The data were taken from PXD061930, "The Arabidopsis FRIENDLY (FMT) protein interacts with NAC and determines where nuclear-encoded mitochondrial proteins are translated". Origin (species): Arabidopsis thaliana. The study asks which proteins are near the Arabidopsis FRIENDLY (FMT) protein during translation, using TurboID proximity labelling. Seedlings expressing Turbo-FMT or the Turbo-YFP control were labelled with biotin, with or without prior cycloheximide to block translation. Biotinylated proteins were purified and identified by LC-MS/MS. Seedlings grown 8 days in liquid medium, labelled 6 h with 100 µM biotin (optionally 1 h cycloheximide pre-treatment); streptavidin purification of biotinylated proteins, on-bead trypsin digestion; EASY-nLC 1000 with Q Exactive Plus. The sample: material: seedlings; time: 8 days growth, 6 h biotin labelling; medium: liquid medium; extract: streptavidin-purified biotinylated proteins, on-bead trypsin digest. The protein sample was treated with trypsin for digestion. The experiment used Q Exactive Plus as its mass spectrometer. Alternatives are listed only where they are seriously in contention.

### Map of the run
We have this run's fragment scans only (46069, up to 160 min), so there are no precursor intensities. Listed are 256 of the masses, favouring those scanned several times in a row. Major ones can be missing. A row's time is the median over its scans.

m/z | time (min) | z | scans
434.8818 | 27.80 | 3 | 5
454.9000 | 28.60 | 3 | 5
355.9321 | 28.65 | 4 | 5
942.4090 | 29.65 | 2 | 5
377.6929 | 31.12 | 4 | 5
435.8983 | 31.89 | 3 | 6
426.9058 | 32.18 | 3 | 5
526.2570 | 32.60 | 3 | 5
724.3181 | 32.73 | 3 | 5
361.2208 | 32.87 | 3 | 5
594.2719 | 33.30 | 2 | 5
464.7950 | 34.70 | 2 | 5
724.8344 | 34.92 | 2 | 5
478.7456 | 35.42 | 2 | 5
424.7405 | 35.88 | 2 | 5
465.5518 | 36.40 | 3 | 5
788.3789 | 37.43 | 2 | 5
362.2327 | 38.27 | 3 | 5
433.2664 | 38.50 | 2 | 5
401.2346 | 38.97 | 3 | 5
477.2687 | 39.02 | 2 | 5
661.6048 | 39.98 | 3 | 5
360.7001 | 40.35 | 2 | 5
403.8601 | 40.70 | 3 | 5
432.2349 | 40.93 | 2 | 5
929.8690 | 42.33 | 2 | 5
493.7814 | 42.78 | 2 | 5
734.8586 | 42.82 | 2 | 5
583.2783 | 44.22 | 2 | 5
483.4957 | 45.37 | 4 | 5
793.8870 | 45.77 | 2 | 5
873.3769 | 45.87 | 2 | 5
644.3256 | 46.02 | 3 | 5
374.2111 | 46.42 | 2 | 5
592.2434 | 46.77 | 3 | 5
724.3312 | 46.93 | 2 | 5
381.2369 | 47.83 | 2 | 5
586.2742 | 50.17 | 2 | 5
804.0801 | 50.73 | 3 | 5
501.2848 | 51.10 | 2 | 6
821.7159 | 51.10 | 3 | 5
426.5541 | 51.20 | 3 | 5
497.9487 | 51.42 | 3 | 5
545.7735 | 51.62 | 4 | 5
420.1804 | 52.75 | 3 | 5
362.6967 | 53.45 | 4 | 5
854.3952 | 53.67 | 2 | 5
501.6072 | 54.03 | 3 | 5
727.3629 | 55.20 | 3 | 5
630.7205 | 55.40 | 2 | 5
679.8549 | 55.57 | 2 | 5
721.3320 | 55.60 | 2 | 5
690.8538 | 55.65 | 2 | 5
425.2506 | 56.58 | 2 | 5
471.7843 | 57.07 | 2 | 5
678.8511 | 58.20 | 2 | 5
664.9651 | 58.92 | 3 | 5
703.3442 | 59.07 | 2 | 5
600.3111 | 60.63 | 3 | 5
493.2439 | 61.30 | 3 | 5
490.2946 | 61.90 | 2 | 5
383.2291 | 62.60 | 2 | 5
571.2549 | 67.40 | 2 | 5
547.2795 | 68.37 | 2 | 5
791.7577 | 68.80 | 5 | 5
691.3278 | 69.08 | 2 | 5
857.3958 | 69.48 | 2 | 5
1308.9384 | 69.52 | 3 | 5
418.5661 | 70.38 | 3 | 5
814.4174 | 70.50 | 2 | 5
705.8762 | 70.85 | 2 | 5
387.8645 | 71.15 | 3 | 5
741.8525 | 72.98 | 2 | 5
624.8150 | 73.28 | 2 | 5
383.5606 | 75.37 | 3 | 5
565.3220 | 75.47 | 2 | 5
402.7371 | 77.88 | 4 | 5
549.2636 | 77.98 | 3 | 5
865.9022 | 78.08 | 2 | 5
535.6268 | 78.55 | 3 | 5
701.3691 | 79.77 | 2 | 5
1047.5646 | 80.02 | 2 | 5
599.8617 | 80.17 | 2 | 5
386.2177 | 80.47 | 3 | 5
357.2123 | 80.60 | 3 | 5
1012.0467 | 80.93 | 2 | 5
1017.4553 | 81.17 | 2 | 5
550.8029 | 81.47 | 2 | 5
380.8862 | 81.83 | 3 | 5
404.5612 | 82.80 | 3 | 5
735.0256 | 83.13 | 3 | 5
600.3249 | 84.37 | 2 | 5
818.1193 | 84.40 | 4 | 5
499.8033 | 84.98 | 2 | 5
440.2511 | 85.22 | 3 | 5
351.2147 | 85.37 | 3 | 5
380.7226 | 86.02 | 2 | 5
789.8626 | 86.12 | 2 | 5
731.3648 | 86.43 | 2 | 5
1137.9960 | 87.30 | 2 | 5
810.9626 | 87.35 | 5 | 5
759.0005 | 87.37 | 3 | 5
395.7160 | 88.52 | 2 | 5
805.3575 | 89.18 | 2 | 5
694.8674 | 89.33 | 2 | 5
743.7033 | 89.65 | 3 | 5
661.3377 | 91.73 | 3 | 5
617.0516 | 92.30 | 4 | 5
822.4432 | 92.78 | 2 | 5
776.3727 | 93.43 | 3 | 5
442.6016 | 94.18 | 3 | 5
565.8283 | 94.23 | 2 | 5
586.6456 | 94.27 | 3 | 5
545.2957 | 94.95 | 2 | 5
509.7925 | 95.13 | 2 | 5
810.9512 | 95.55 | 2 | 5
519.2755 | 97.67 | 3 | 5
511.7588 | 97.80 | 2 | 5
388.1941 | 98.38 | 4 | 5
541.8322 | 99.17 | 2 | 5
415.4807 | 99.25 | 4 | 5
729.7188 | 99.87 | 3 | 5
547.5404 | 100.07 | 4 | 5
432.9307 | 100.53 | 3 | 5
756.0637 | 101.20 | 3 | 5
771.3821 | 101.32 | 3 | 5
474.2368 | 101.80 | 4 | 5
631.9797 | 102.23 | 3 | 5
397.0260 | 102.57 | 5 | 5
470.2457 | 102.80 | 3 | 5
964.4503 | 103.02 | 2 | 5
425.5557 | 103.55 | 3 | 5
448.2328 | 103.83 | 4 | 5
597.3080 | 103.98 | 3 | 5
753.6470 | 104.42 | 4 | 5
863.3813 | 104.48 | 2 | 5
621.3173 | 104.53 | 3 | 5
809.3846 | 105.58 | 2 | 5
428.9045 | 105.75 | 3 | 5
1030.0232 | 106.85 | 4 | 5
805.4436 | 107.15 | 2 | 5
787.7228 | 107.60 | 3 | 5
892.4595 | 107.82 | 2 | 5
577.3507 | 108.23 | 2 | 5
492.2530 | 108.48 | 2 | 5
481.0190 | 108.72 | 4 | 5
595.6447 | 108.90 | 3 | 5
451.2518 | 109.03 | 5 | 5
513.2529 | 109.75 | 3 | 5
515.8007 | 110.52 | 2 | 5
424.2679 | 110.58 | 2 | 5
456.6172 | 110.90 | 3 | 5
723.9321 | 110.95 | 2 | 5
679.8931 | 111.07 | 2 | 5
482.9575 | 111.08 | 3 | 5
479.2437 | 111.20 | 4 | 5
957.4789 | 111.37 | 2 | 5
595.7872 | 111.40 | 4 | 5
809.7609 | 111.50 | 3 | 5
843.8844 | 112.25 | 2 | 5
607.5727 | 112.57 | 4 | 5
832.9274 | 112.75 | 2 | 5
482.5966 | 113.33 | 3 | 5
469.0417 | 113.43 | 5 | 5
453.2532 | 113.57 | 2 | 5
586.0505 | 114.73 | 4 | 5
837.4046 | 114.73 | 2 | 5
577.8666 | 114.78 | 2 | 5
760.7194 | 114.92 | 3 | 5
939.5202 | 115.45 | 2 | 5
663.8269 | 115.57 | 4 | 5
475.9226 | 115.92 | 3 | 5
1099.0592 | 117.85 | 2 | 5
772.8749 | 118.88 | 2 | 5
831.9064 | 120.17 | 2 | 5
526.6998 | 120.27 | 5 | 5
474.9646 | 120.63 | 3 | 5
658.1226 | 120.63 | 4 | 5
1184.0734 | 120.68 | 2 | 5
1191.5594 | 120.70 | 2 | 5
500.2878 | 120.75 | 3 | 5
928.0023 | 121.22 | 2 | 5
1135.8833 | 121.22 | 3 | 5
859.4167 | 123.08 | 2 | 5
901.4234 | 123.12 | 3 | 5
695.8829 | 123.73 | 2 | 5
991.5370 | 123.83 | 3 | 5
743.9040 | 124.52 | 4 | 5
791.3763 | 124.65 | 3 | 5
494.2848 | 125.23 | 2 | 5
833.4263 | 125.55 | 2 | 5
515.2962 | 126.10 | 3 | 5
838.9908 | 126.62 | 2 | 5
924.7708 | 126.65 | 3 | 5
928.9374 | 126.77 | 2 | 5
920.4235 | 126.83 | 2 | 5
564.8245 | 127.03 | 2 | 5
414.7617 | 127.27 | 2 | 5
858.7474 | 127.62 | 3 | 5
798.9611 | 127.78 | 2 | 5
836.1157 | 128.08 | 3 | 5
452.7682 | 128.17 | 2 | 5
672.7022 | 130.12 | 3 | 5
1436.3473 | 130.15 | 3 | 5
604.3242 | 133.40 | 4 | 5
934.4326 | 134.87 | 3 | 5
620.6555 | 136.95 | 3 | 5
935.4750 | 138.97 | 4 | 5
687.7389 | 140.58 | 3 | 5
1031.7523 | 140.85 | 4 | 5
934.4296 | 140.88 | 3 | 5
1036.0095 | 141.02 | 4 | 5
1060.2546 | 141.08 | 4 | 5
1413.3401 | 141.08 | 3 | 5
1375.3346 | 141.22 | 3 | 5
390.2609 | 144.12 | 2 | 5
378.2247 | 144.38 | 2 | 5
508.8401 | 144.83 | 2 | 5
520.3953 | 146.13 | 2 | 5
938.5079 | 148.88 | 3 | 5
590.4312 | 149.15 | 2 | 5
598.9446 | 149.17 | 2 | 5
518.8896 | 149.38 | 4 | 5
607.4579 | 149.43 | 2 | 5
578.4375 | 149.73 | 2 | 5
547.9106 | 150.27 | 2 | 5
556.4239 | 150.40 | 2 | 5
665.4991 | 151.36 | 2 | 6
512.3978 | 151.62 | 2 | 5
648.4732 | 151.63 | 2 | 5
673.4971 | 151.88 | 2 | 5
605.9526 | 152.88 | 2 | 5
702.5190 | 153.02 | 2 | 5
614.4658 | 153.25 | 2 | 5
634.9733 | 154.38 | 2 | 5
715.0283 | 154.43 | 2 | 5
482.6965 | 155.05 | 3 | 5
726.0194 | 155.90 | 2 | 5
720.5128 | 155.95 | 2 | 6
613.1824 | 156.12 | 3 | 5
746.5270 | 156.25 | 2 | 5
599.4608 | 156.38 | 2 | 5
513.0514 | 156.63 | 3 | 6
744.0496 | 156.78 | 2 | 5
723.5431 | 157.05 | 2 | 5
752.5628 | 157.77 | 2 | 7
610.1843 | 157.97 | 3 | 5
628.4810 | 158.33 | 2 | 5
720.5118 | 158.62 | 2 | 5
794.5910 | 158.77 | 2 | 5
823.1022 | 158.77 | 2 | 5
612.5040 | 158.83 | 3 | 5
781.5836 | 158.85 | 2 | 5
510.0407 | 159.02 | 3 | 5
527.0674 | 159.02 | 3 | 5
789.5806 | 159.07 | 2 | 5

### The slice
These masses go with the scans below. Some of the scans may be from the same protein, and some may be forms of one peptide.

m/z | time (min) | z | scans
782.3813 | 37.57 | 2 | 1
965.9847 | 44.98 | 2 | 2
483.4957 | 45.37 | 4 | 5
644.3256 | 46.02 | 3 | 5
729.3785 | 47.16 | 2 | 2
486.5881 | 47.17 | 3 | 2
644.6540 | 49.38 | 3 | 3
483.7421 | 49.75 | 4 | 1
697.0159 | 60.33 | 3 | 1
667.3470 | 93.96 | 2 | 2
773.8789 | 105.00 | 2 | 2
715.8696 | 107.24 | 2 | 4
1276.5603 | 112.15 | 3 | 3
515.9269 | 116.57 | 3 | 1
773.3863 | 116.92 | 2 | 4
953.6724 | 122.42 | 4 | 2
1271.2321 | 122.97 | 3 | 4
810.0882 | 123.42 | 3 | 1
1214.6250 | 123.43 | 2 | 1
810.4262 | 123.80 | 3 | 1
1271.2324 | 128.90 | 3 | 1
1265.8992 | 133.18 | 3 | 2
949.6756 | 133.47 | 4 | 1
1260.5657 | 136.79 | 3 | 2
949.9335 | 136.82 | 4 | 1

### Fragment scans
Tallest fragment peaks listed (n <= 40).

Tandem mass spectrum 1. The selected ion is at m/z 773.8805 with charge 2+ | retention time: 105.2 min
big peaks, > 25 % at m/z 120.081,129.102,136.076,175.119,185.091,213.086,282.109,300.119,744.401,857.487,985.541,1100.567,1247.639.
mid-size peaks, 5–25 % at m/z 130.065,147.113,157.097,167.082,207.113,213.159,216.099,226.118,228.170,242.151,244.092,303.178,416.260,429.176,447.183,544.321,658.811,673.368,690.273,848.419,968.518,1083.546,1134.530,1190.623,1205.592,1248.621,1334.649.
Candidate: DPSFN(+0.98)QLAEQLQR [0.99]
Source protein: Ankyrin repeat domain-containing protein 2B (AKR2B, Q29Q26)
Ions assigned:
- 175.119: y1 +R
- 303.178: y2 +Q
- 416.260: y3 +L
- 544.321: y4 +Q
- 673.368: y5 +E
- 744.401: y6 +A
- 857.487: y7 +L
- 985.541: y8 +Q
- 1100.567: y9 +N(+0.98)
- 1247.639: y10 +F
- 213.086: b2 +DP
- 300.119: b3 +S
- 447.183: b4 +F
- 690.273: b6 +N(+0.98)Q
- 968.518: y8-NH3
- 1083.546: y9-NH3
- 282.109: b3-H2O
- 429.176: b4-H2O
- 185.091: a2
- 216.099: internal N(+0.98)Q-CO
- 242.151: internal QL
- 244.092: internal N(+0.98)Q
- 120.081: immonium F

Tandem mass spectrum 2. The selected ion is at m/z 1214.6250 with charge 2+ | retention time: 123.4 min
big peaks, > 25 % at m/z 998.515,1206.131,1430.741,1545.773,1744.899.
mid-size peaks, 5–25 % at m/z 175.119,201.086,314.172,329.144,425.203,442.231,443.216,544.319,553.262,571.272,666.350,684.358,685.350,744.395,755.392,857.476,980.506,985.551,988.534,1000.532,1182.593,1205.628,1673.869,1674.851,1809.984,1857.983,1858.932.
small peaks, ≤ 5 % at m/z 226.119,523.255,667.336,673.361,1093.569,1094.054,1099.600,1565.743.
Against scan 1, the neutral mass is about 881.49 Da heavier. Recurring here: scan 1's y1, y4, y5, y6, y7 and y8.
Candidate: ELAEQIAKDPSFNQLAEQLQR [0.99]
Source protein: Ankyrin repeat domain-containing protein 2B (AKR2B, Q29Q26)
Ions assigned:
- 175.119: y1 +R
- 544.319: y4 +QLQ
- 673.361: y5 +E
- 744.395: y6 +A
- 857.476: y7 +L
- 985.551: y8 +Q
- 1099.600: y9 +N
- 667.336: y11^2+ +SF
- 1430.741: y12 +P
- 1545.773: y13 +D
- 1673.869: y14 +K
- 1744.899: y15 +A
- 1857.983: y16 +I
- 1093.569: y19^2+ +AEQ
- 314.172: b3 +ELA
- 443.216: b4 +E
- 571.272: b5 +Q
- 684.358: b6 +I
- 755.392: b7 +A
- 998.515: b9 +KD
- 1182.593: b11 +PS
- 425.203: b4-H2O
- 553.262: b5-H2O
- 666.350: b6-H2O
- 980.506: b9-H2O
- 1205.628: parent-H2O^2+
- 1206.131: parent-NH3^2+
- 201.086: internal AE
- 329.144: internal AEQ
- 442.231: internal LAEQ

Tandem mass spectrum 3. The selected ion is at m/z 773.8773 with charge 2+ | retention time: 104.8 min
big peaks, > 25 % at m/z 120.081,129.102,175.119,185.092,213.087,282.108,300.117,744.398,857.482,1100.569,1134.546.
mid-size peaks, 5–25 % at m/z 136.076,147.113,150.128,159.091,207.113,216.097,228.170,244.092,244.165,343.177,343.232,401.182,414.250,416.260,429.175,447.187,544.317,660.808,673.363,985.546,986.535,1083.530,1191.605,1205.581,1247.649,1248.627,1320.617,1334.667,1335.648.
The same precursor as scan 1 and at about the same time. Recurring here: scan 1's y1, y3, y4, y5, y6, y7, y8 and y9.
Candidate: DPSFN(+0.98)QLAEQLQR [0.95]
Source protein: Ankyrin repeat domain-containing protein 2B (AKR2B, Q29Q26)
Ions assigned:
- 175.119: y1 +R
- 416.260: y3 +LQ
- 544.317: y4 +Q
- 673.363: y5 +E
- 744.398: y6 +A
- 857.482: y7 +L
- 985.546: y8 +Q
- 1100.569: y9 +N(+0.98)
- 1334.667: y11 +SF
- 213.087: b2 +DP
- 300.117: b3 +S
- 447.187: b4 +F
- 282.108: b3-H2O
- 429.175: b4-H2O
- 185.092: a2
- 216.097: internal N(+0.98)Q-CO
- 244.092: internal N(+0.98)Q
- 120.081: immonium F

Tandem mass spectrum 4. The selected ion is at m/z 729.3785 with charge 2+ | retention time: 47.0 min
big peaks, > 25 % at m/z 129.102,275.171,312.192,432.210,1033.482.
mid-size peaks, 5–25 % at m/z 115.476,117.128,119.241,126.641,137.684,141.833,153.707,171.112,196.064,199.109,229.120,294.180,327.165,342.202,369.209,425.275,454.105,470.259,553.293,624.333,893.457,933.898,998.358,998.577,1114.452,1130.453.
Candidate: TPLIPSDEKNDTK [0.90]
Source protein: Ankyrin repeat domain-containing protein 2B (AKR2B, Q29Q26)
Ions assigned:
- 1033.482: y9
- 199.109: b2 +TP
- 312.192: b3 +L
- 425.275: b4 +I
- 129.102: y1-H2O
- 294.180: b3-H2O
- 171.112: a2

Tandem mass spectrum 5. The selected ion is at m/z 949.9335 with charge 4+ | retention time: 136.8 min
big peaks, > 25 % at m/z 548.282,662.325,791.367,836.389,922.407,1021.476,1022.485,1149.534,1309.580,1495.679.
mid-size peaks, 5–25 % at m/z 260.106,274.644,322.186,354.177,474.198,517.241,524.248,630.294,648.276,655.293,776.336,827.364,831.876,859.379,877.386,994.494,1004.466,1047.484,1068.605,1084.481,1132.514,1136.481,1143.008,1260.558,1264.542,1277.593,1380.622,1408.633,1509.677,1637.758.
Candidate: SVPTGSHEGGLPNFDPQQYM(+15.99)QTMQQVMENPEFR picked at isotope +1 [0.85]
Source protein: Ankyrin repeat domain-containing protein 2B (AKR2B, Q29Q26)
Ions assigned:
- 322.186: y2 +FR
- 548.282: y4 +PE
- 274.644: y4^2+
- 662.325: y5 +N
- 791.367: y6 +E
- 922.407: y7 +M
- 1021.476: y8 +V
- 1149.534: y9 +Q
- 1277.593: y10 +Q
- 1408.633: y11 +M
- 1509.677: y12 +T
- 1022.485: b11
- 1495.679: b15
- 1132.514: y9-NH3
- 1260.558: y10-NH3
- 630.294: y10-H2O^2+
- 994.494: a11
- 260.106: internal MQ
- 354.177: internal PQQ
- 474.198: internal PNFD
- 517.241: internal PQQY

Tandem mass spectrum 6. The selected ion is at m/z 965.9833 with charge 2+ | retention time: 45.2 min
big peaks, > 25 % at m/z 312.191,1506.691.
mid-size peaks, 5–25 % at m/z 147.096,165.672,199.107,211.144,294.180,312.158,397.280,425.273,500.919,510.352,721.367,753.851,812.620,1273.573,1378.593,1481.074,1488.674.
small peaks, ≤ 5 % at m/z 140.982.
Relative to scan 4, the neutral mass is about 473.21 Da heavier. Shared peaks include that scan's b2, b3 and b4. Shifted by that mass: that scan's y9 to 1506.691 (y13 here).
Candidate: TPLIPSDEKNDTKEESK [0.90]
Source protein: Ankyrin repeat domain-containing protein 2B (AKR2B, Q29Q26)
Ions assigned:
- 721.367: y6
- 1506.691: y13
- 753.851: y13^2+
- 199.107: b2 +TP
- 312.191: b3 +L
- 425.273: b4 +I
- 1488.674: y13-H2O
- 294.180: b3-H2O
- 397.280: a4
- 211.144: internal PL

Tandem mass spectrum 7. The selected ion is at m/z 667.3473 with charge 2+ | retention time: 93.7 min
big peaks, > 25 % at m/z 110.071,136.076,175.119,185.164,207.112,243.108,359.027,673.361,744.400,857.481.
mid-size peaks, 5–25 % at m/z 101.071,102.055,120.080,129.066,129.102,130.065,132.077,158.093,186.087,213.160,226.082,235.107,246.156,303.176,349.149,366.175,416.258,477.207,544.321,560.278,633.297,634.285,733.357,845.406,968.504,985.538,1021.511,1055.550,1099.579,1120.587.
Against scan 2, the neutral mass is about 1094.56 Da lighter. The peaks in common include that scan's y1, y4, y5, y6, y7, y8 and y9.
Candidate: SFNQLAEQLQR [0.99]
Source protein: Ankyrin repeat domain-containing protein 2B (AKR2B, Q29Q26)
Ions assigned:
- 175.119: y1 +R
- 303.176: y2 +Q
- 416.258: y3 +L
- 544.321: y4 +Q
- 673.361: y5 +E
- 744.400: y6 +A
- 857.481: y7 +L
- 985.538: y8 +Q
- 1099.579: y9 +N
- 235.107: b2 +SF
- 349.149: b3 +N
- 477.207: b4 +Q
- 158.093: y1-NH3
- 968.504: y8-NH3
- 207.112: a2
- 243.108: internal NQ
- 101.071: immonium Q
- 102.055: immonium E
- 120.080: immonium F

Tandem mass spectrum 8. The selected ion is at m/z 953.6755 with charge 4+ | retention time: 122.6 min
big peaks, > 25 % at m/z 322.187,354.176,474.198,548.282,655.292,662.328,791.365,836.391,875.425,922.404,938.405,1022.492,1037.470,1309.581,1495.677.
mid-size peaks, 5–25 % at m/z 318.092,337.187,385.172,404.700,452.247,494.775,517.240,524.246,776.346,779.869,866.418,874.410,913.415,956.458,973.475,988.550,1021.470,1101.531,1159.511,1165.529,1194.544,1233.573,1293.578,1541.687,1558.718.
Candidate: SVPTGSHEGGLPNFDPQQYMQTM(+15.99)QQVM(+15.99)ENPEFR [0.55]; else SVPTGSHEGGLPNFDPQQYM(+15.99)QTMQQVM(+15.99)ENPEFR [0.35]
Source protein: Ankyrin repeat domain-containing protein 2B (AKR2B, Q29Q26)
Ions assigned (top candidate):
- 322.187: y2 +FR
- 548.282: y4 +PE
- 662.328: y5 +N
- 791.365: y6 +E
- 938.405: y7 +M(+15.99)
- 1037.470: y8 +V
- 1165.529: y9 +Q
- 1293.578: y10 +Q
- 1541.687: y12 +TM(+15.99)
- 1022.492: b11
- 1233.573: b13 +PN
- 1495.677: b15 +FD
- 973.475: y8-CH4SO
- 1101.531: b12-H2O
- 354.176: internal PQQ
- 474.198: internal PNFD
- 517.240: internal PQQY

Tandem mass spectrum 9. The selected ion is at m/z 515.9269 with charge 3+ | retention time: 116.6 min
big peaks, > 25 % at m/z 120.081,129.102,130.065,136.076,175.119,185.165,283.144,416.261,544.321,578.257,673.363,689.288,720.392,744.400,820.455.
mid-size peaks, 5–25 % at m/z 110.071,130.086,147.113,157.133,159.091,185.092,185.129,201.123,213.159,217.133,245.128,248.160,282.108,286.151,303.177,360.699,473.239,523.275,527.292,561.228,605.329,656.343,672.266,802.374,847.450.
Against scan 3, the neutral mass is about 0.98 Da lighter. Recurring here: that scan's y1, y3, y4, y5 and y6.
Candidate: DPSFNQLAEQLQR [0.99]
Source protein: Ankyrin repeat domain-containing protein 2B (AKR2B, Q29Q26)
Ions assigned:
- 175.119: y1 +R
- 303.177: y2 +Q
- 416.261: y3 +L
- 544.321: y4 +Q
- 673.363: y5 +E
- 744.400: y6 +A
- 561.228: b5
- 689.288: b6 +Q
- 802.374: b7 +L
- 286.151: y2-NH3
- 527.292: y4-NH3
- 282.108: b3-H2O
- 672.266: b6-NH3
- 185.092: a2
- 157.133: internal LA-CO
- 185.129: internal LA
- 120.081: immonium F

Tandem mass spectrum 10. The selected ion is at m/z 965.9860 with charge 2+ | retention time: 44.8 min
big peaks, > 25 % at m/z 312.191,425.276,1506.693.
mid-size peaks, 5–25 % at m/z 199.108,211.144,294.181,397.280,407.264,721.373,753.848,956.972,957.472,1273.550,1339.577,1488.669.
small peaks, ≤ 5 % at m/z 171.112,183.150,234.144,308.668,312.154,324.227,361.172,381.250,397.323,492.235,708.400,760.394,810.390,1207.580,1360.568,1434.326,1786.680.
Same precursor as scan 6 and at about the same time. The peaks in common include that scan's b2, b3, b4, y6, y13 and y13^2+.
Candidate: TPLIPSDEKNDTKEESK [0.90]
Source protein: Ankyrin repeat domain-containing protein 2B (AKR2B, Q29Q26)
Ions assigned:
- 234.144: y2 +SK
- 492.235: y4 +EE
- 721.373: y6 +TK
- 1207.580: y10
- 1506.693: y13 +PSD
- 753.848: y13^2+
- 810.390: y14^2+ +I
- 199.108: b2 +TP
- 312.191: b3 +L
- 425.276: b4 +I
- 1488.669: y13-H2O
- 294.181: b3-H2O
- 407.264: b4-H2O
- 171.112: a2
- 397.280: a4
- 956.972: parent-H2O^2+
- 957.472: parent-NH3^2+
- 183.150: internal PL-CO
- 211.144: internal PL
- 324.227: internal PLI

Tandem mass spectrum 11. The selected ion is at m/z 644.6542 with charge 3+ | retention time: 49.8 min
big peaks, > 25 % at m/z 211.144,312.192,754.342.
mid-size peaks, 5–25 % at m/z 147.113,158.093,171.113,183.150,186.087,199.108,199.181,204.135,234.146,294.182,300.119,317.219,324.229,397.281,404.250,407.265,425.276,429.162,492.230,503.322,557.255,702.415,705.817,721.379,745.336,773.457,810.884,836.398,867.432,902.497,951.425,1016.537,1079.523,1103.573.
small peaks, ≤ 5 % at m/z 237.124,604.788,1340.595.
Compared with scan 10, the neutral mass is about 0.98 Da heavier. Shared peaks include that scan's b2, b3, b4, y2, y4 and y6. Shifted by that mass, divided by the ion's charge: that scan's y13^2+ to 754.342, y14^2+ to 810.884.
Candidate: TPLIPSDEKN(+0.98)DTKEESK [0.99]
Source protein: Ankyrin repeat domain-containing protein 2B (AKR2B, Q29Q26)
Ions assigned:
- 147.113: y1 +K
- 234.146: y2 +S
- 492.230: y4 +EE
- 721.379: y6 +TK
- 836.398: y7 +D
- 951.425: y8 +N(+0.98)
- 1079.523: y9 +K
- 604.788: y10^2+ +E
- 705.817: y12^2+ +SD
- 754.342: y13^2+ +P
- 810.884: y14^2+ +I
- 867.432: y15^2+ +L
- 199.108: b2 +TP
- 312.192: b3 +L
- 425.276: b4 +I
- 745.336: y13-H2O^2+
- 294.182: b3-H2O
- 407.265: b4-H2O
- 171.113: a2
- 397.281: a4
- 183.150: internal PL-CO
- 211.144: internal PL
- 300.119: internal PSD
- 324.229: internal PLI
- 429.162: internal PSDE
- 557.255: internal PSDEK

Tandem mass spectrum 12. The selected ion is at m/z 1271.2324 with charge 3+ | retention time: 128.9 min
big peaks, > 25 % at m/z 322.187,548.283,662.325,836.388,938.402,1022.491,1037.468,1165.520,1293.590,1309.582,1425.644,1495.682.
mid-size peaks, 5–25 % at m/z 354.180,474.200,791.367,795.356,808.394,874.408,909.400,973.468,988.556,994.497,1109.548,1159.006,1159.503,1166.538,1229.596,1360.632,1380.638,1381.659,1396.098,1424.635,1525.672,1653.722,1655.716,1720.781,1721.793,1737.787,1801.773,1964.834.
Candidate: SVPTGSHEGGLPNFDPQQYM(+15.99)QTMQQVM(+15.99)ENPEFR [0.99]
Source protein: Ankyrin repeat domain-containing protein 2B (AKR2B, Q29Q26)
Ions assigned:
- 322.187: y2 +FR
- 548.283: y4 +PE
- 662.325: y5 +N
- 791.367: y6 +E
- 938.402: y7 +M(+15.99)
- 1037.468: y8 +V
- 1165.520: y9 +Q
- 1293.590: y10 +Q
- 1424.635: y11 +M
- 1525.672: y12 +T
- 1653.722: y13 +Q
- 1159.006: y18^2+
- 795.356: b8
- 909.400: b10 +GG
- 1022.491: b11 +L
- 1380.638: b14 +PNF
- 1495.682: b15 +D
- 1720.781: b17 +PQ
- 874.408: y7-CH4SO
- 973.468: y8-CH4SO
- 1229.596: y10-CH4SO
- 1360.632: y11-CH4SO
- 994.497: a11
- 354.180: internal PQQ
- 474.200: internal PNFD
- 1159.503: y18^2+ isotope
- 1425.644: y11 isotope
- 1721.793: b17 isotope

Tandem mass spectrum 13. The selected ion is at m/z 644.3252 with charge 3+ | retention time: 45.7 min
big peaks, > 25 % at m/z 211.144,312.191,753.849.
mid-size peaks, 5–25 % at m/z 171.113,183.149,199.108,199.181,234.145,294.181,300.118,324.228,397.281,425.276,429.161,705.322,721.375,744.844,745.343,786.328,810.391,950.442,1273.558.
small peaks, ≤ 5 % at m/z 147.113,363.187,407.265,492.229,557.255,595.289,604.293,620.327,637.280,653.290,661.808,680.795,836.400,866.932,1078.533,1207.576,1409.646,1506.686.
The same neutral mass as scan 6, in a different charge state and at about the same time. The peaks in common include that scan's b2, b3, b4, y6, y13 and y13^2+.
Candidate: TPLIPSDEKNDTKEESK [0.99]
Source protein: Ankyrin repeat domain-containing protein 2B (AKR2B, Q29Q26)
Ions assigned:
- 147.113: y1 +K
- 234.145: y2 +S
- 363.187: y3 +E
- 492.229: y4 +E
- 620.327: y5 +K
- 721.375: y6 +T
- 836.400: y7 +D
- 950.442: y8 +N
- 1078.533: y9 +K
- 1207.576: y10 +E
- 604.293: y10^2+
- 661.808: y11^2+ +D
- 1409.646: y12 +S
- 705.322: y12^2+
- 1506.686: y13 +P
- 753.849: y13^2+
- 810.391: y14^2+ +I
- 866.932: y15^2+ +L
- 199.108: b2 +TP
- 312.191: b3 +L
- 425.276: b4 +I
- 595.289: y10-H2O^2+
- 653.290: y11-NH3^2+
- 744.844: y13-H2O^2+
- 745.343: y13-NH3^2+
- 294.181: b3-H2O
- 407.265: b4-H2O
- 171.113: a2
- 397.281: a4
- 183.149: internal PL-CO
- 211.144: internal PL
- 300.118: internal PSD
- 324.228: internal PLI
- 429.161: internal PSDE
- 557.255: internal PSDEK

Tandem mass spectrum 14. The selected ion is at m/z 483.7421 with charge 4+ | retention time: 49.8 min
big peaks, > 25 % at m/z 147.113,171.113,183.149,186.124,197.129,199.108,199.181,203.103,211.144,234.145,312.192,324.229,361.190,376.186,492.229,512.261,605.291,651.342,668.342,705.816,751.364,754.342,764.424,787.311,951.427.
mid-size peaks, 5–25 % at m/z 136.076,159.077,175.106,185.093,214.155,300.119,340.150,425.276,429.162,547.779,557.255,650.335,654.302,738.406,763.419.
The same neutral mass as scan 11, in a different charge state and at about the same time. Shared peaks include that scan's b3, b4, y1, y2, y4, y8, y12^2+ and y13^2+.
Candidate: TPLIPSDEKN(+0.98)DTKEESK [0.95]
Source protein: Ankyrin repeat domain-containing protein 2B (AKR2B, Q29Q26)
Ions assigned:
- 147.113: y1 +K
- 234.145: y2 +S
- 492.229: y4 +EE
- 361.190: y6^2+ +TK
- 951.427: y8 +N(+0.98)D
- 705.816: y12^2+
- 754.342: y13^2+ +P
- 199.108: b2 +TP
- 312.192: b3 +L
- 425.276: b4 +I
- 171.113: a2
- 300.119: internal PSD
- 324.229: internal PLI
- 429.162: internal PSDE
- 557.255: internal PSDEK

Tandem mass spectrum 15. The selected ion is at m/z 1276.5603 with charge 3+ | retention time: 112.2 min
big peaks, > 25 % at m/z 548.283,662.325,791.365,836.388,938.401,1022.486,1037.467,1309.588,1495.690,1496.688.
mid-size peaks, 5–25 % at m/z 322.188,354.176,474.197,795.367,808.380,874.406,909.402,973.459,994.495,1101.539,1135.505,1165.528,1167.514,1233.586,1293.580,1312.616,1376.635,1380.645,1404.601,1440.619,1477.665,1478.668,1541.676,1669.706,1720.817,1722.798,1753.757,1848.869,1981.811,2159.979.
Candidate: SVPTGSHEGGLPNFDPQQYMQTM(+31.99)QQVM(+15.99)ENPEFR [0.50]; else SVPTGSHEGGLPNFDPQQYM(+31.99)QTMQQVM(+15.99)ENPEFR [0.40]
Source protein: Ankyrin repeat domain-containing protein 2B (AKR2B, Q29Q26)
Ions assigned (top candidate):
- 322.188: y2 +FR
- 548.283: y4 +PE
- 662.325: y5 +N
- 791.365: y6 +E
- 938.401: y7 +M(+15.99)
- 1037.467: y8 +V
- 1165.528: y9 +Q
- 1293.580: y10 +Q
- 795.367: b8
- 909.402: b10 +GG
- 1022.486: b11 +L
- 1233.586: b13 +PN
- 1380.645: b14 +F
- 1495.690: b15 +D
- 1720.817: b17 +PQ
- 1848.869: b18 +Q
- 1753.757: b31^2+
- 874.406: y7-CH4SO
- 1101.539: b12-H2O
- 1477.665: b15-H2O
- 1478.668: b15-NH3
- 994.495: a11
- 354.176: internal PQQ
- 474.197: internal PNFD
- 1496.688: b15 isotope

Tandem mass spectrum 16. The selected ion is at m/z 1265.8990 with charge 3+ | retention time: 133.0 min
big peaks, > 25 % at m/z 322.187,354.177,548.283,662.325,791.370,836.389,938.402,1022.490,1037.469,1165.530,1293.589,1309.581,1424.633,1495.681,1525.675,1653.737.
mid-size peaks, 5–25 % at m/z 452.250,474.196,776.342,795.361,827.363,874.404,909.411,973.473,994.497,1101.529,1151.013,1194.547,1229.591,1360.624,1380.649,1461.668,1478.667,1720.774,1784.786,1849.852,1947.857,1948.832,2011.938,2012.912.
Relative to scan 12, this peptide measures about 16.00 Da lighter. Recurring here: that scan's y6, y7, y8, y9, y10, y11, y12 and y13. Shifted by that mass, divided by the ion's charge: scan 12's y18^2+ to 1151.013.
Candidate: SVPTGSHEGGLPNFDPQQYMQTMQQVM(+15.99)ENPEFR [0.99]
Source protein: Ankyrin repeat domain-containing protein 2B (AKR2B, Q29Q26)
Ions assigned:
- 322.187: y2 +FR
- 548.283: y4 +PE
- 662.325: y5 +N
- 791.370: y6 +E
- 938.402: y7 +M(+15.99)
- 1037.469: y8 +V
- 1165.530: y9 +Q
- 1293.589: y10 +Q
- 1424.633: y11 +M
- 1525.675: y12 +T
- 1653.737: y13 +Q
- 827.363: y13^2+
- 1784.786: y14 +M
- 1947.857: y15 +Y
- 1151.013: y18^2+ +PQQ
- 795.361: b8
- 909.411: b10 +GG
- 1022.490: b11 +L
- 1380.649: b14 +PNF
- 1495.681: b15 +D
- 1720.774: b17 +PQ
- 2011.938: b19 +QY
- 874.404: y7-CH4SO
- 973.473: y8-CH4SO
- 1229.591: y10-CH4SO
- 1360.624: y11-CH4SO
- 1101.529: b12-H2O
- 1478.667: b15-NH3
- 994.497: a11
- 354.177: internal PQQ
- 474.196: internal PNFD
- 776.342: internal PQQYMQ

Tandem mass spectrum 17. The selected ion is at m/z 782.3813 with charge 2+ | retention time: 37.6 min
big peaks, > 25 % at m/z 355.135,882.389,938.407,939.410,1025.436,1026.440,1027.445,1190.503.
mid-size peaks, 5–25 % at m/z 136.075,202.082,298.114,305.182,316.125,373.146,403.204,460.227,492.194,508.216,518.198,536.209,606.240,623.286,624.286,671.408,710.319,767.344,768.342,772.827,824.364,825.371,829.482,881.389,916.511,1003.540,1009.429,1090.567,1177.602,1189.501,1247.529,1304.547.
Candidate: NSNASSSSGTPAVVASK [0.90]
Source protein: BAG family molecular chaperone regulator 3 (BAG3, Q9LYP4)
Ions assigned:
- 305.182: y3 +ASK
- 671.408: y7
- 829.482: y9 +GT
- 916.511: y10 +S
- 1003.540: y11 +S
- 1090.567: y12 +S
- 1177.602: y13 +S
- 202.082: b2 +NS
- 316.125: b3 +N
- 298.114: b3-H2O
Apparently also in the isolation window: SGGGGGYSGGGGSYGGGGGR, 2+, precursor 780.83. Ions: b6 373.146, y5 403.204, y6 460.227, b7 536.209, y7 623.286, y8 710.319, y9 767.344, y10 824.364, y11 881.389, y12 938.407, y13 1025.436

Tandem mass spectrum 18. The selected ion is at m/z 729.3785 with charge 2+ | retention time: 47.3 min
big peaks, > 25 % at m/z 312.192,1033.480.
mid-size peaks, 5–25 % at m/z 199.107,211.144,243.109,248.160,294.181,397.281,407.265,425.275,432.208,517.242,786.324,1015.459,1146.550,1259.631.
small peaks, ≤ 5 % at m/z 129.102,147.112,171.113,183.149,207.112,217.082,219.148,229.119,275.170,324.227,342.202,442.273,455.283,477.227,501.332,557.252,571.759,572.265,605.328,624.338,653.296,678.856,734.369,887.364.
Same precursor as scan 4 and at about the same time. The peaks in common include scan 4's b2, b3, b4 and y9.
Candidate: TPLIPSDEKNDTK [0.99]
Source protein: Ankyrin repeat domain-containing protein 2B (AKR2B, Q29Q26)
Ions assigned:
- 147.112: y1 +K
- 248.160: y2 +T
- 477.227: y4 +ND
- 605.328: y5 +K
- 734.369: y6 +E
- 1033.480: y9 +PSD
- 517.242: y9^2+
- 1146.550: y10 +I
- 1259.631: y11 +L
- 678.856: y12^2+ +P
- 199.107: b2 +TP
- 312.192: b3 +L
- 425.275: b4 +I
- 129.102: y1-H2O
- 1015.459: y9-H2O
- 294.181: b3-H2O
- 407.265: b4-H2O
- 171.113: a2
- 397.281: a4
- 183.149: internal PL-CO
- 211.144: internal PL
- 217.082: internal DT
- 324.227: internal PLI
- 557.252: internal PSDEK

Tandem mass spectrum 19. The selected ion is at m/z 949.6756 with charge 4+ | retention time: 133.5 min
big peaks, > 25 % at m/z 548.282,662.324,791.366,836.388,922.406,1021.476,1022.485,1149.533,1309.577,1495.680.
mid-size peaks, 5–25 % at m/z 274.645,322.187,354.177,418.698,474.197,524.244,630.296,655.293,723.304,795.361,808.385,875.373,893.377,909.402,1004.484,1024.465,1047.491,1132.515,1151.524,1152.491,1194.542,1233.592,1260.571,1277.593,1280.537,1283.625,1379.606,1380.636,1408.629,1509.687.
Same neutral mass as scan 16, in a different charge state and at about the same time. A modification may sit on another residue here, which would move the fragments between the two sites. Recurring here: that scan's b8, b10, b11, b15, y2, y4, y5 and y6.
Candidate: SVPTGSHEGGLPNFDPQQYM(+15.99)QTMQQVMENPEFR [0.95]
Source protein: Ankyrin repeat domain-containing protein 2B (AKR2B, Q29Q26)
Ions assigned:
- 322.187: y2 +FR
- 548.282: y4 +PE
- 274.645: y4^2+
- 662.324: y5 +N
- 791.366: y6 +E
- 922.406: y7 +M
- 1021.476: y8 +V
- 1149.533: y9 +Q
- 1277.593: y10 +Q
- 1408.629: y11 +M
- 1509.687: y12 +T
- 795.361: b8
- 909.402: b10 +GG
- 1022.485: b11 +L
- 1233.592: b13 +PN
- 1495.680: b15 +FD
- 1132.515: y9-NH3
- 1260.571: y10-NH3
- 630.296: y10-H2O^2+
- 1004.484: b11-H2O
- 1379.606: b25-NH3^2+
- 354.177: internal PQQ
- 474.197: internal PNFD

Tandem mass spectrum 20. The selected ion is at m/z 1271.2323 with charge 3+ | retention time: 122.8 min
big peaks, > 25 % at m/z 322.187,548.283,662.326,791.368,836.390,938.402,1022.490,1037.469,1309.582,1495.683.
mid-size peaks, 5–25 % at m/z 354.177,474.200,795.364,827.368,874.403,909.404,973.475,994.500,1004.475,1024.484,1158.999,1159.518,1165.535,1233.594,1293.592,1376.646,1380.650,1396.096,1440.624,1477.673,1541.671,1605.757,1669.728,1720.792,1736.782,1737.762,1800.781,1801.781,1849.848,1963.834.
Same precursor as scan 12, but 6 min earlier. A modification may sit on another residue here, which would move the fragments between the two sites. The peaks in common include that scan's y4, y5, y6, y7, y8, y9, y10 and y18^2+.
Candidate: SVPTGSHEGGLPNFDPQQYMQTM(+15.99)QQVM(+15.99)ENPEFR [0.99]
Source protein: Ankyrin repeat domain-containing protein 2B (AKR2B, Q29Q26)
Ions assigned:
- 322.187: y2 +FR
- 548.283: y4 +PE
- 662.326: y5 +N
- 791.368: y6 +E
- 938.402: y7 +M(+15.99)
- 1037.469: y8 +V
- 1165.535: y9 +Q
- 1293.592: y10 +Q
- 1440.624: y11 +M(+15.99)
- 1541.671: y12 +T
- 1669.728: y13 +Q
- 1800.781: y14 +M
- 1963.834: y15 +Y
- 1158.999: y18^2+ +PQQ
- 795.364: b8
- 909.404: b10 +GG
- 1022.490: b11 +L
- 1233.594: b13 +PN
- 1380.650: b14 +F
- 1495.683: b15 +D
- 1720.792: b17 +PQ
- 874.403: y7-CH4SO
- 973.475: y8-CH4SO
- 1736.782: y14-CH4SO
- 1004.475: b11-H2O
- 1477.673: b15-H2O
- 994.500: a11
- 354.177: internal PQQ
- 474.200: internal PNFD
- 1801.781: y14 isotope

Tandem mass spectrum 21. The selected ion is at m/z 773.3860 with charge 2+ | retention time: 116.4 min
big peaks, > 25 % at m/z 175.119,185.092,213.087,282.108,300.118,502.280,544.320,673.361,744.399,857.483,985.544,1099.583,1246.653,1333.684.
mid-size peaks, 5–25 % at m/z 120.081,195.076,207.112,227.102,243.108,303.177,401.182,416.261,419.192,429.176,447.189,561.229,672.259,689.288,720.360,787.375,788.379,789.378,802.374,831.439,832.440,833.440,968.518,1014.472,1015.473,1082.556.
The same neutral mass as scan 9, at another charge and at about the same time. The peaks in common include scan 9's b6, b7, y1, y2, y3, y4, y5 and y6.
Candidate: DPSFNQLAEQLQR [0.99]
Source protein: Ankyrin repeat domain-containing protein 2B (AKR2B, Q29Q26)
Ions assigned:
- 175.119: y1 +R
- 303.177: y2 +Q
- 416.261: y3 +L
- 544.320: y4 +Q
- 673.361: y5 +E
- 744.399: y6 +A
- 857.483: y7 +L
- 985.544: y8 +Q
- 1099.583: y9 +N
- 1246.653: y10 +F
- 1333.684: y11 +S
- 213.087: b2 +DP
- 300.118: b3 +S
- 447.189: b4 +F
- 561.229: b5 +N
- 689.288: b6 +Q
- 802.374: b7 +L
- 968.518: y8-NH3
- 1082.556: y9-NH3
- 195.076: b2-H2O
- 282.108: b3-H2O
- 429.176: b4-H2O
- 672.259: b6-NH3
- 185.092: a2
- 419.192: a4
- 243.108: internal NQ
- 120.081: immonium F

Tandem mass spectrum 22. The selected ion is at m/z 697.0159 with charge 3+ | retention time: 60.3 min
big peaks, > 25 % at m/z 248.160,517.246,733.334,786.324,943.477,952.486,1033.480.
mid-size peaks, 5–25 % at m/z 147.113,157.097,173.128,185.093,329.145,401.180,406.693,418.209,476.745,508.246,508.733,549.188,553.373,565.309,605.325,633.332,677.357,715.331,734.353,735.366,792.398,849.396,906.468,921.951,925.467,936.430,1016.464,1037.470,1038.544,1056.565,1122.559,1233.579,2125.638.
Against scan 4, the neutral mass is about 631.28 Da heavier. Recurring here: scan 4's y9. Moved by the same mass: that scan's b3 to 943.477 (b9 here), b4 to 1056.565 (b10 here).
Candidate: (+42.01)-ASSSEKTPLIPSDEKNDTK [0.90]
Source protein: Ankyrin repeat domain-containing protein 2B (AKR2B, Q29Q26)
Ions assigned:
- 147.113: y1 +K
- 248.160: y2 +T
- 605.325: y5 +KND
- 849.396: y7 +DE
- 936.430: y8 +S
- 1033.480: y9 +P
- 517.246: y9^2+
- 733.334: b7
- 943.477: b9 +PL
- 1056.565: b10 +I
- 1016.464: y9-NH3
- 508.246: y9-H2O^2+
- 508.733: y9-NH3^2+
- 715.331: b7-H2O
- 406.693: b8-H2O^2+
- 925.467: b9-H2O
- 1038.544: b10-H2O
- 734.353: b14-NH3^2+
- 157.097: internal PS-CO
- 185.093: internal PS

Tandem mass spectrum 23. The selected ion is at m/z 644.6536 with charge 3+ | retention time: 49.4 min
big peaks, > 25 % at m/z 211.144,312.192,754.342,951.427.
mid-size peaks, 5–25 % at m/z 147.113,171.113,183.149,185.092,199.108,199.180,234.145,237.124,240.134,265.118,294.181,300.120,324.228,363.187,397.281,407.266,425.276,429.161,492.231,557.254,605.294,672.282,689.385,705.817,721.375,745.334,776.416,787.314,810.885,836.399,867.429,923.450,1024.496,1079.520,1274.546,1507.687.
The same neutral mass as scan 14, in a different charge state and at about the same time. Shared peaks include that scan's b3, b4, y1, y2, y4, y8, y12^2+ and y13^2+.
Candidate: TPLIPSDEKN(+0.98)DTKEESK [0.99]
Source protein: Ankyrin repeat domain-containing protein 2B (AKR2B, Q29Q26)
Ions assigned:
- 147.113: y1 +K
- 234.145: y2 +S
- 363.187: y3 +E
- 492.231: y4 +E
- 721.375: y6 +TK
- 836.399: y7 +D
- 951.427: y8 +N(+0.98)
- 1079.520: y9 +K
- 705.817: y12^2+ +SDE
- 1507.687: y13 +P
- 754.342: y13^2+
- 810.885: y14^2+ +I
- 867.429: y15^2+ +L
- 199.108: b2 +TP
- 312.192: b3 +L
- 425.276: b4 +I
- 745.334: y13-H2O^2+
- 294.181: b3-H2O
- 407.266: b4-H2O
- 171.113: a2
- 397.281: a4
- 183.149: internal PL-CO
- 185.092: internal PS
- 211.144: internal PL
- 300.120: internal PSD
- 324.228: internal PLI
- 429.161: internal PSDE
- 557.254: internal PSDEK
- 672.282: internal PSDEKN(+0.98)

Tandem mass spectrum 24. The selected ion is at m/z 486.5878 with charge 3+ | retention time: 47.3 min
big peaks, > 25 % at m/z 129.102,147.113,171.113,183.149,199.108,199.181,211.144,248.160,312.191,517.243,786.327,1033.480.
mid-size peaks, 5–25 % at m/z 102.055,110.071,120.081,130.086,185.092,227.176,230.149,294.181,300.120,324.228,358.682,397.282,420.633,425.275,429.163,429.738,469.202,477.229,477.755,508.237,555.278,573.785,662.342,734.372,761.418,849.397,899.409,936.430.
The same neutral mass as scan 4, in a different charge state and at about the same time. The peaks in common include scan 4's b2, b3, b4 and y9.
Candidate: TPLIPSDEKNDTK [0.99]
Source protein: Ankyrin repeat domain-containing protein 2B (AKR2B, Q29Q26)
Ions assigned:
- 147.113: y1 +K
- 248.160: y2 +T
- 477.229: y4 +ND
- 734.372: y6 +EK
- 849.397: y7 +D
- 936.430: y8 +S
- 1033.480: y9 +P
- 517.243: y9^2+
- 573.785: y10^2+ +I
- 199.108: b2 +TP
- 312.191: b3 +L
- 425.275: b4 +I
- 129.102: y1-H2O
- 130.086: y1-NH3
- 230.149: y2-H2O
- 358.682: y6-H2O^2+
- 508.237: y9-H2O^2+
- 294.181: b3-H2O
- 171.113: a2
- 397.282: a4
- 183.149: internal PL-CO
- 185.092: internal PS
- 199.181: internal LI-CO
- 211.144: internal PL
- 227.176: internal LI
- 300.120: internal PSD
- 324.228: internal PLI
- 429.163: internal PSDE
- 102.055: immonium E

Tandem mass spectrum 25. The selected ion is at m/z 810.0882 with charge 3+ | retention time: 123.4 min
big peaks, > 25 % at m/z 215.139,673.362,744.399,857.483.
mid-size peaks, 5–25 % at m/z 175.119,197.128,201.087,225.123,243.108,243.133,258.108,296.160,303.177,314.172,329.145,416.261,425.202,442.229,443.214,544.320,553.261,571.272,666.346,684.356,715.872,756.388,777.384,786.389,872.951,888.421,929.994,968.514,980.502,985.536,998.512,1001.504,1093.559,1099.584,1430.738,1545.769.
The same neutral mass as scan 2, in a different charge state and at about the same time. Recurring here: that scan's y5, y6, y7, y8, y9, y12, y13 and y19^2+.
Candidate: ELAEQIAKDPSFNQLAEQLQR [0.99]
Source protein: Ankyrin repeat domain-containing protein 2B (AKR2B, Q29Q26)
Ions assigned:
- 175.119: y1 +R
- 303.177: y2 +Q
- 416.261: y3 +L
- 544.320: y4 +Q
- 673.362: y5 +E
- 744.399: y6 +A
- 857.483: y7 +L
- 985.536: y8 +Q
- 1099.584: y9 +N
- 1430.738: y12 +PSF
- 715.872: y12^2+
- 1545.769: y13 +D
- 872.951: y15^2+ +AK
- 1093.559: y19^2+
- 243.133: b2 +EL
- 314.172: b3 +A
- 443.214: b4 +E
- 571.272: b5 +Q
- 684.356: b6 +I
- 998.512: b9 +AKD
- 786.389: b14^2+
- 968.514: y8-NH3
- 225.123: b2-H2O
- 296.160: b3-H2O
- 425.202: b4-H2O
- 553.261: b5-H2O
- 666.346: b6-H2O
- 980.502: b9-H2O
- 777.384: b14-H2O^2+
- 215.139: a2
- 201.087: internal AE
- 243.108: internal NQ
- 258.108: internal EQ
- 329.145: internal AEQ
- 442.229: internal LAEQ

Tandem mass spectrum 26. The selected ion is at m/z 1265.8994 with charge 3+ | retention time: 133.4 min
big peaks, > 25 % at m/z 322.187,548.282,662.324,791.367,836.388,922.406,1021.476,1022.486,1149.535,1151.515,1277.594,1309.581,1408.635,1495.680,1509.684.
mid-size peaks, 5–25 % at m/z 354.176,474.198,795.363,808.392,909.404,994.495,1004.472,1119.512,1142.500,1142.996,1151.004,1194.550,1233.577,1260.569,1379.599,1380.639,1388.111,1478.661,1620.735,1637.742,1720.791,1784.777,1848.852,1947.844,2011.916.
The same precursor as scan 16 and at about the same time. A modification may sit on another residue here, which would move the fragments between the two sites. Shared peaks include that scan's b19, y2, y4, y5, y6, y14, y15 and y18^2+.
Candidate: SVPTGSHEGGLPNFDPQQYM(+15.99)QTMQQVMENPEFR [0.99]
Source protein: Ankyrin repeat domain-containing protein 2B (AKR2B, Q29Q26)
Ions assigned:
- 322.187: y2 +FR
- 548.282: y4 +PE
- 662.324: y5 +N
- 791.367: y6 +E
- 922.406: y7 +M
- 1021.476: y8 +V
- 1149.535: y9 +Q
- 1277.594: y10 +Q
- 1408.635: y11 +M
- 1509.684: y12 +T
- 1637.742: y13 +Q
- 1784.777: y14 +M(+15.99)
- 1947.844: y15 +Y
- 1151.004: y18^2+ +PQQ
- 795.363: b8
- 909.404: b10 +GG
- 1022.486: b11 +L
- 1233.577: b13 +PN
- 1495.680: b15 +FD
- 1720.791: b17 +PQ
- 1848.852: b18 +Q
- 2011.916: b19 +Y
- 1388.111: b25^2+
- 1260.569: y10-NH3
- 1142.500: y18-NH3^2+
- 1004.472: b11-H2O
- 1478.661: b15-NH3
- 1379.599: b25-NH3^2+
- 994.495: a11
- 354.176: internal PQQ
- 474.198: internal PNFD
- 1142.996: y18-NH3^2+ isotope
- 1151.515: y18^2+ isotope

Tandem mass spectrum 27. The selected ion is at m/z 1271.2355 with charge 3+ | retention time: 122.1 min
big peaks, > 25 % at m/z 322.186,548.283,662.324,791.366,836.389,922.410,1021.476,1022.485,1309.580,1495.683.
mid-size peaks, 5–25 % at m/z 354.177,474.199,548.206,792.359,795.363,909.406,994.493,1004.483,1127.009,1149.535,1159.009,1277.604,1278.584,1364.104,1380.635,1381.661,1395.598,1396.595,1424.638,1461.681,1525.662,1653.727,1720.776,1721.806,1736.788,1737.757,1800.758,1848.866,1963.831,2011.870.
The same precursor as scan 12, but 7 min earlier. A modification may sit on another residue here, which would move the fragments between the two sites. Recurring here: scan 12's y2, y4, y5, y6, y11, y12, y13 and y18^2+.
Candidate: SVPTGSHEGGLPNFDPQQYM(+15.99)QTM(+15.99)QQVMENPEFR [0.99]
Source protein: Ankyrin repeat domain-containing protein 2B (AKR2B, Q29Q26)
Ions assigned:
- 322.186: y2 +FR
- 548.283: y4 +PE
- 662.324: y5 +N
- 791.366: y6 +E
- 922.410: y7 +M
- 1021.476: y8 +V
- 1149.535: y9 +Q
- 1277.604: y10 +Q
- 1424.638: y11 +M(+15.99)
- 1525.662: y12 +T
- 1653.727: y13 +Q
- 1800.758: y14 +M(+15.99)
- 1963.831: y15 +Y
- 1159.009: y18^2+ +PQQ
- 1395.598: y22^2+
- 795.363: b8
- 909.406: b10 +GG
- 1022.485: b11 +L
- 1380.635: b14 +PNF
- 1495.683: b15 +D
- 1720.776: b17 +PQ
- 1848.866: b18 +Q
- 1461.681: y12-CH4SO
- 1127.009: y18-CH4SO^2+
- 1004.483: b11-H2O
- 994.493: a11
- 354.177: internal PQQ
- 474.199: internal PNFD

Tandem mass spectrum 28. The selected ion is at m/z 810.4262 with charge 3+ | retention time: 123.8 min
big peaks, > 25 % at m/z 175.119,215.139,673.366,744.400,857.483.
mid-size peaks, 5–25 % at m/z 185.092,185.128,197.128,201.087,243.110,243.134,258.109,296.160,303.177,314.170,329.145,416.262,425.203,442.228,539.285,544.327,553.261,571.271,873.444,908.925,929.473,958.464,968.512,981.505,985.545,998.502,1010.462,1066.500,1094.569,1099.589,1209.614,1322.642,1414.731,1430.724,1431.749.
Candidate: ELAEQIAKDPSFNQLAEQLQR picked at isotope +1 [0.90]
Source protein: Ankyrin repeat domain-containing protein 2B (AKR2B, Q29Q26)
Ions assigned:
- 175.119: y1 +R
- 303.177: y2 +Q
- 416.262: y3 +L
- 544.327: y4 +Q
- 673.366: y5 +E
- 744.400: y6 +A
- 857.483: y7 +L
- 985.545: y8 +Q
- 1099.589: y9 +N
- 1430.724: y12 +PSF
- 243.134: b2 +EL
- 314.170: b3 +A
- 571.271: b5 +EQ
- 998.502: b9
- 968.512: y8-NH3
- 296.160: b3-H2O
- 425.203: b4-H2O
- 553.261: b5-H2O
- 539.285: b10-H2O^2+
- 215.139: a2
- 185.092: internal PS
- 185.128: internal LA
- 201.087: internal AE
- 243.110: internal NQ
- 258.109: internal EQ
- 329.145: internal AEQ
- 442.228: internal LAEQ

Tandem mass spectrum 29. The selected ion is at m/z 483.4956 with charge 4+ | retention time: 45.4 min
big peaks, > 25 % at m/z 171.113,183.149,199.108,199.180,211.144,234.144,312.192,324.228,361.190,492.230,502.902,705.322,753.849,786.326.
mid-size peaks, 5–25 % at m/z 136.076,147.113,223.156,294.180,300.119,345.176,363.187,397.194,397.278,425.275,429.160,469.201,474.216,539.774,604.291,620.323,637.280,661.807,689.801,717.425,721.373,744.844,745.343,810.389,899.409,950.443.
Same neutral mass as scan 13, at another charge and at about the same time. The peaks in common include that scan's y5, y6, y8, y10^2+, y11^2+, y12^2+, y13^2+ and y14^2+.
Candidate: TPLIPSDEKNDTKEESK [0.99]
Source protein: Ankyrin repeat domain-containing protein 2B (AKR2B, Q29Q26)
Ions assigned:
- 147.113: y1 +K
- 234.144: y2 +S
- 363.187: y3 +E
- 492.230: y4 +E
- 620.323: y5 +K
- 721.373: y6 +T
- 361.190: y6^2+
- 950.443: y8 +ND
- 539.774: y9^2+ +K
- 604.291: y10^2+ +E
- 661.807: y11^2+ +D
- 705.322: y12^2+ +S
- 753.849: y13^2+ +P
- 502.902: y13^3+
- 810.389: y14^2+ +I
- 199.108: b2 +TP
- 312.192: b3 +L
- 425.275: b4 +I
- 345.176: y3-H2O
- 474.216: y4-H2O
- 744.844: y13-H2O^2+
- 745.343: y13-NH3^2+
- 294.180: b3-H2O
- 171.113: a2
- 397.278: a4
- 183.149: internal PL-CO
- 211.144: internal PL
- 300.119: internal PSD
- 324.228: internal PLI
- 429.160: internal PSDE

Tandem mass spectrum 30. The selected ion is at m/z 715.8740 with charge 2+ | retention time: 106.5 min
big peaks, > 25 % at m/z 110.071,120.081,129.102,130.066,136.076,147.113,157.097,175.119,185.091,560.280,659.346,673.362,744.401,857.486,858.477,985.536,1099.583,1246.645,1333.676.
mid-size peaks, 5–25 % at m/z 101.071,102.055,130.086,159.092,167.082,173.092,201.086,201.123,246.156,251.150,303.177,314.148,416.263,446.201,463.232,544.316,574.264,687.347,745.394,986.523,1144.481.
Against scan 7, this peptide measures about 97.05 Da heavier. Recurring here: scan 7's y2, y3, y4, y5, y6, y7, y8 and y9. Moved by the same mass: that scan's b3 to 446.201 (b4 here), b4 to 574.264 (b5 here).
Candidate: PSFNQLAEQLQR [0.99]
Source protein: Ankyrin repeat domain-containing protein 2B (AKR2B, Q29Q26)
Ions assigned:
- 175.119: y1 +R
- 303.177: y2 +Q
- 416.263: y3 +L
- 544.316: y4 +Q
- 673.362: y5 +E
- 744.401: y6 +A
- 857.486: y7 +L
- 985.536: y8 +Q
- 1099.583: y9 +N
- 1246.645: y10 +F
- 1333.676: y11 +S
- 185.091: b2 +PS
- 446.201: b4 +FN
- 574.264: b5 +Q
- 687.347: b6 +L
- 167.082: b2-H2O
- 314.148: b3-H2O
- 157.097: a2
- 173.092: internal AE-CO
- 201.086: internal AE
- 101.071: immonium Q
- 102.055: immonium E
- 120.081: immonium F

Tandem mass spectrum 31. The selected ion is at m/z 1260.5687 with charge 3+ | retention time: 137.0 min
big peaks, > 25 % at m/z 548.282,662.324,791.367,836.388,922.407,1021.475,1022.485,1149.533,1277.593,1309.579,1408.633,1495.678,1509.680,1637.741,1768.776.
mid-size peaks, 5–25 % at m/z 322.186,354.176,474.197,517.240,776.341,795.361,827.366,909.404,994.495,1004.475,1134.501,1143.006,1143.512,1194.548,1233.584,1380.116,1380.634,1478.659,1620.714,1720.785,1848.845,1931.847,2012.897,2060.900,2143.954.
Against scan 19, this peptide measures about 15.99 Da lighter. Recurring here: that scan's y5, y6, y7, y8, y9, y10, y11 and y12.
Candidate: SVPTGSHEGGLPNFDPQQYMQTMQQVMENPEFR [0.99]
Source protein: Ankyrin repeat domain-containing protein 2B (AKR2B, Q29Q26)
Ions assigned:
- 322.186: y2 +FR
- 548.282: y4 +PE
- 662.324: y5 +N
- 791.367: y6 +E
- 922.407: y7 +M
- 1021.475: y8 +V
- 1149.533: y9 +Q
- 1277.593: y10 +Q
- 1408.633: y11 +M
- 1509.680: y12 +T
- 1637.741: y13 +Q
- 1768.776: y14 +M
- 1931.847: y15 +Y
- 1143.006: y18^2+ +PQQ
- 795.361: b8
- 909.404: b10 +GG
- 1022.485: b11 +L
- 1233.584: b13 +PN
- 1495.678: b15 +FD
- 1720.785: b17 +PQ
- 1848.845: b18 +Q
- 1380.116: b25^2+
- 1620.714: y13-NH3
- 1134.501: y18-NH3^2+
- 1004.475: b11-H2O
- 1478.659: b15-NH3
- 994.495: a11
- 354.176: internal PQQ
- 474.197: internal PNFD
- 517.240: internal PQQY
- 776.341: internal PQQYMQ
- 1143.512: y18^2+ isotope

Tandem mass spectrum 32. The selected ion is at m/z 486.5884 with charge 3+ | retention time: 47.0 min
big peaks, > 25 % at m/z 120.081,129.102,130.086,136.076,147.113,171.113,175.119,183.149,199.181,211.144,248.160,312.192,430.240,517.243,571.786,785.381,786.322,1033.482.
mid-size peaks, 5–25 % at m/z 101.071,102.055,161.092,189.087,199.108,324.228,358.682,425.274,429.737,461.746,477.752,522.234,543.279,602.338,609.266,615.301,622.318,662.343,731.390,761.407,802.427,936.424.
The same neutral mass as scan 4, in a different charge state and at about the same time. Shared peaks include that scan's b2, b3, b4 and y9.
Candidate: TPLIPSDEKNDTK [0.99]
Source protein: Ankyrin repeat domain-containing protein 2B (AKR2B, Q29Q26)
Ions assigned:
- 147.113: y1 +K
- 248.160: y2 +T
- 936.424: y8
- 1033.482: y9 +P
- 517.243: y9^2+
- 199.108: b2 +TP
- 312.192: b3 +L
- 425.274: b4 +I
- 129.102: y1-H2O
- 130.086: y1-NH3
- 358.682: y6-H2O^2+
- 171.113: a2
- 324.228: internal PLI
- 102.055: immonium E

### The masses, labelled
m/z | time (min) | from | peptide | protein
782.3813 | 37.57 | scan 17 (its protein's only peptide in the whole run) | NSNASSSSGTPAVVASK | BAG3 (rests on one peptide)
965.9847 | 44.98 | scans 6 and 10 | TPLIPSDEKNDTKEESK | AKR2B
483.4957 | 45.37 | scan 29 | TPLIPSDEKNDTKEESK | AKR2B
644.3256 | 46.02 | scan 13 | TPLIPSDEKNDTKEESK | AKR2B
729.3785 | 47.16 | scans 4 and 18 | TPLIPSDEKNDTK | AKR2B
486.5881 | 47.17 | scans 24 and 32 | TPLIPSDEKNDTK | AKR2B
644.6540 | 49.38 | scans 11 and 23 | TPLIPSDEKN(+0.98)DTKEESK | AKR2B
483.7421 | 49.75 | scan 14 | TPLIPSDEKN(+0.98)DTKEESK | AKR2B
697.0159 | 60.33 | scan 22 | (+42.01)-ASSSEKTPLIPSDEKNDTK | AKR2B
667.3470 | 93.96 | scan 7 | SFNQLAEQLQR | AKR2B
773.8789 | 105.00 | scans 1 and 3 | DPSFN(+0.98)QLAEQLQR | AKR2B
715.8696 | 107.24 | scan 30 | PSFNQLAEQLQR | AKR2B
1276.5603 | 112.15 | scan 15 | SVPTGSHEGGLPNFDPQQYMQTM(+31.99)QQVM(+15.99)ENPEFR (site uncertain) | AKR2B
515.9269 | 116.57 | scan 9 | DPSFNQLAEQLQR | AKR2B
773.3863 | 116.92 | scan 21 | DPSFNQLAEQLQR | AKR2B
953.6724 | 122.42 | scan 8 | SVPTGSHEGGLPNFDPQQYMQTM(+15.99)QQVM(+15.99)ENPEFR (site uncertain) | AKR2B
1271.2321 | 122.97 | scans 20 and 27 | SVPTGSHEGGLPNFDPQQYMQTM(+15.99)QQVM(+15.99)ENPEFR | AKR2B
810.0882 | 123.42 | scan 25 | ELAEQIAKDPSFNQLAEQLQR | AKR2B
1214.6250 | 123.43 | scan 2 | ELAEQIAKDPSFNQLAEQLQR | AKR2B
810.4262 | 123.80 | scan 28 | ELAEQIAKDPSFNQLAEQLQR picked at isotope +1 | AKR2B
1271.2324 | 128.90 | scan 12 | SVPTGSHEGGLPNFDPQQYM(+15.99)QTMQQVM(+15.99)ENPEFR | AKR2B
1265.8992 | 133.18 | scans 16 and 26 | SVPTGSHEGGLPNFDPQQYM(+15.99)QTMQQVMENPEFR | AKR2B
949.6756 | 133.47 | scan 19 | SVPTGSHEGGLPNFDPQQYM(+15.99)QTMQQVMENPEFR | AKR2B
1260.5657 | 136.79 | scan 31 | SVPTGSHEGGLPNFDPQQYMQTMQQVMENPEFR | AKR2B
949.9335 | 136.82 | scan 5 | SVPTGSHEGGLPNFDPQQYM(+15.99)QTMQQVMENPEFR picked at isotope +1 | AKR2B

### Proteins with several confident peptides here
- Scans 1, 2, 3, 4, 5, 6, 7, 8, 9, 10, 11, 12, 13, 14, 15, 16, 18, 19, 20, 21, 22, 23, 24, 25, 26, 27, 28, 29, 30, 31 and 32: 8 peptides of Ankyrin repeat domain-containing protein 2B (AKR2B, Q29Q26). These scans cover residues 2-24 and 67-120 of its 344 residues.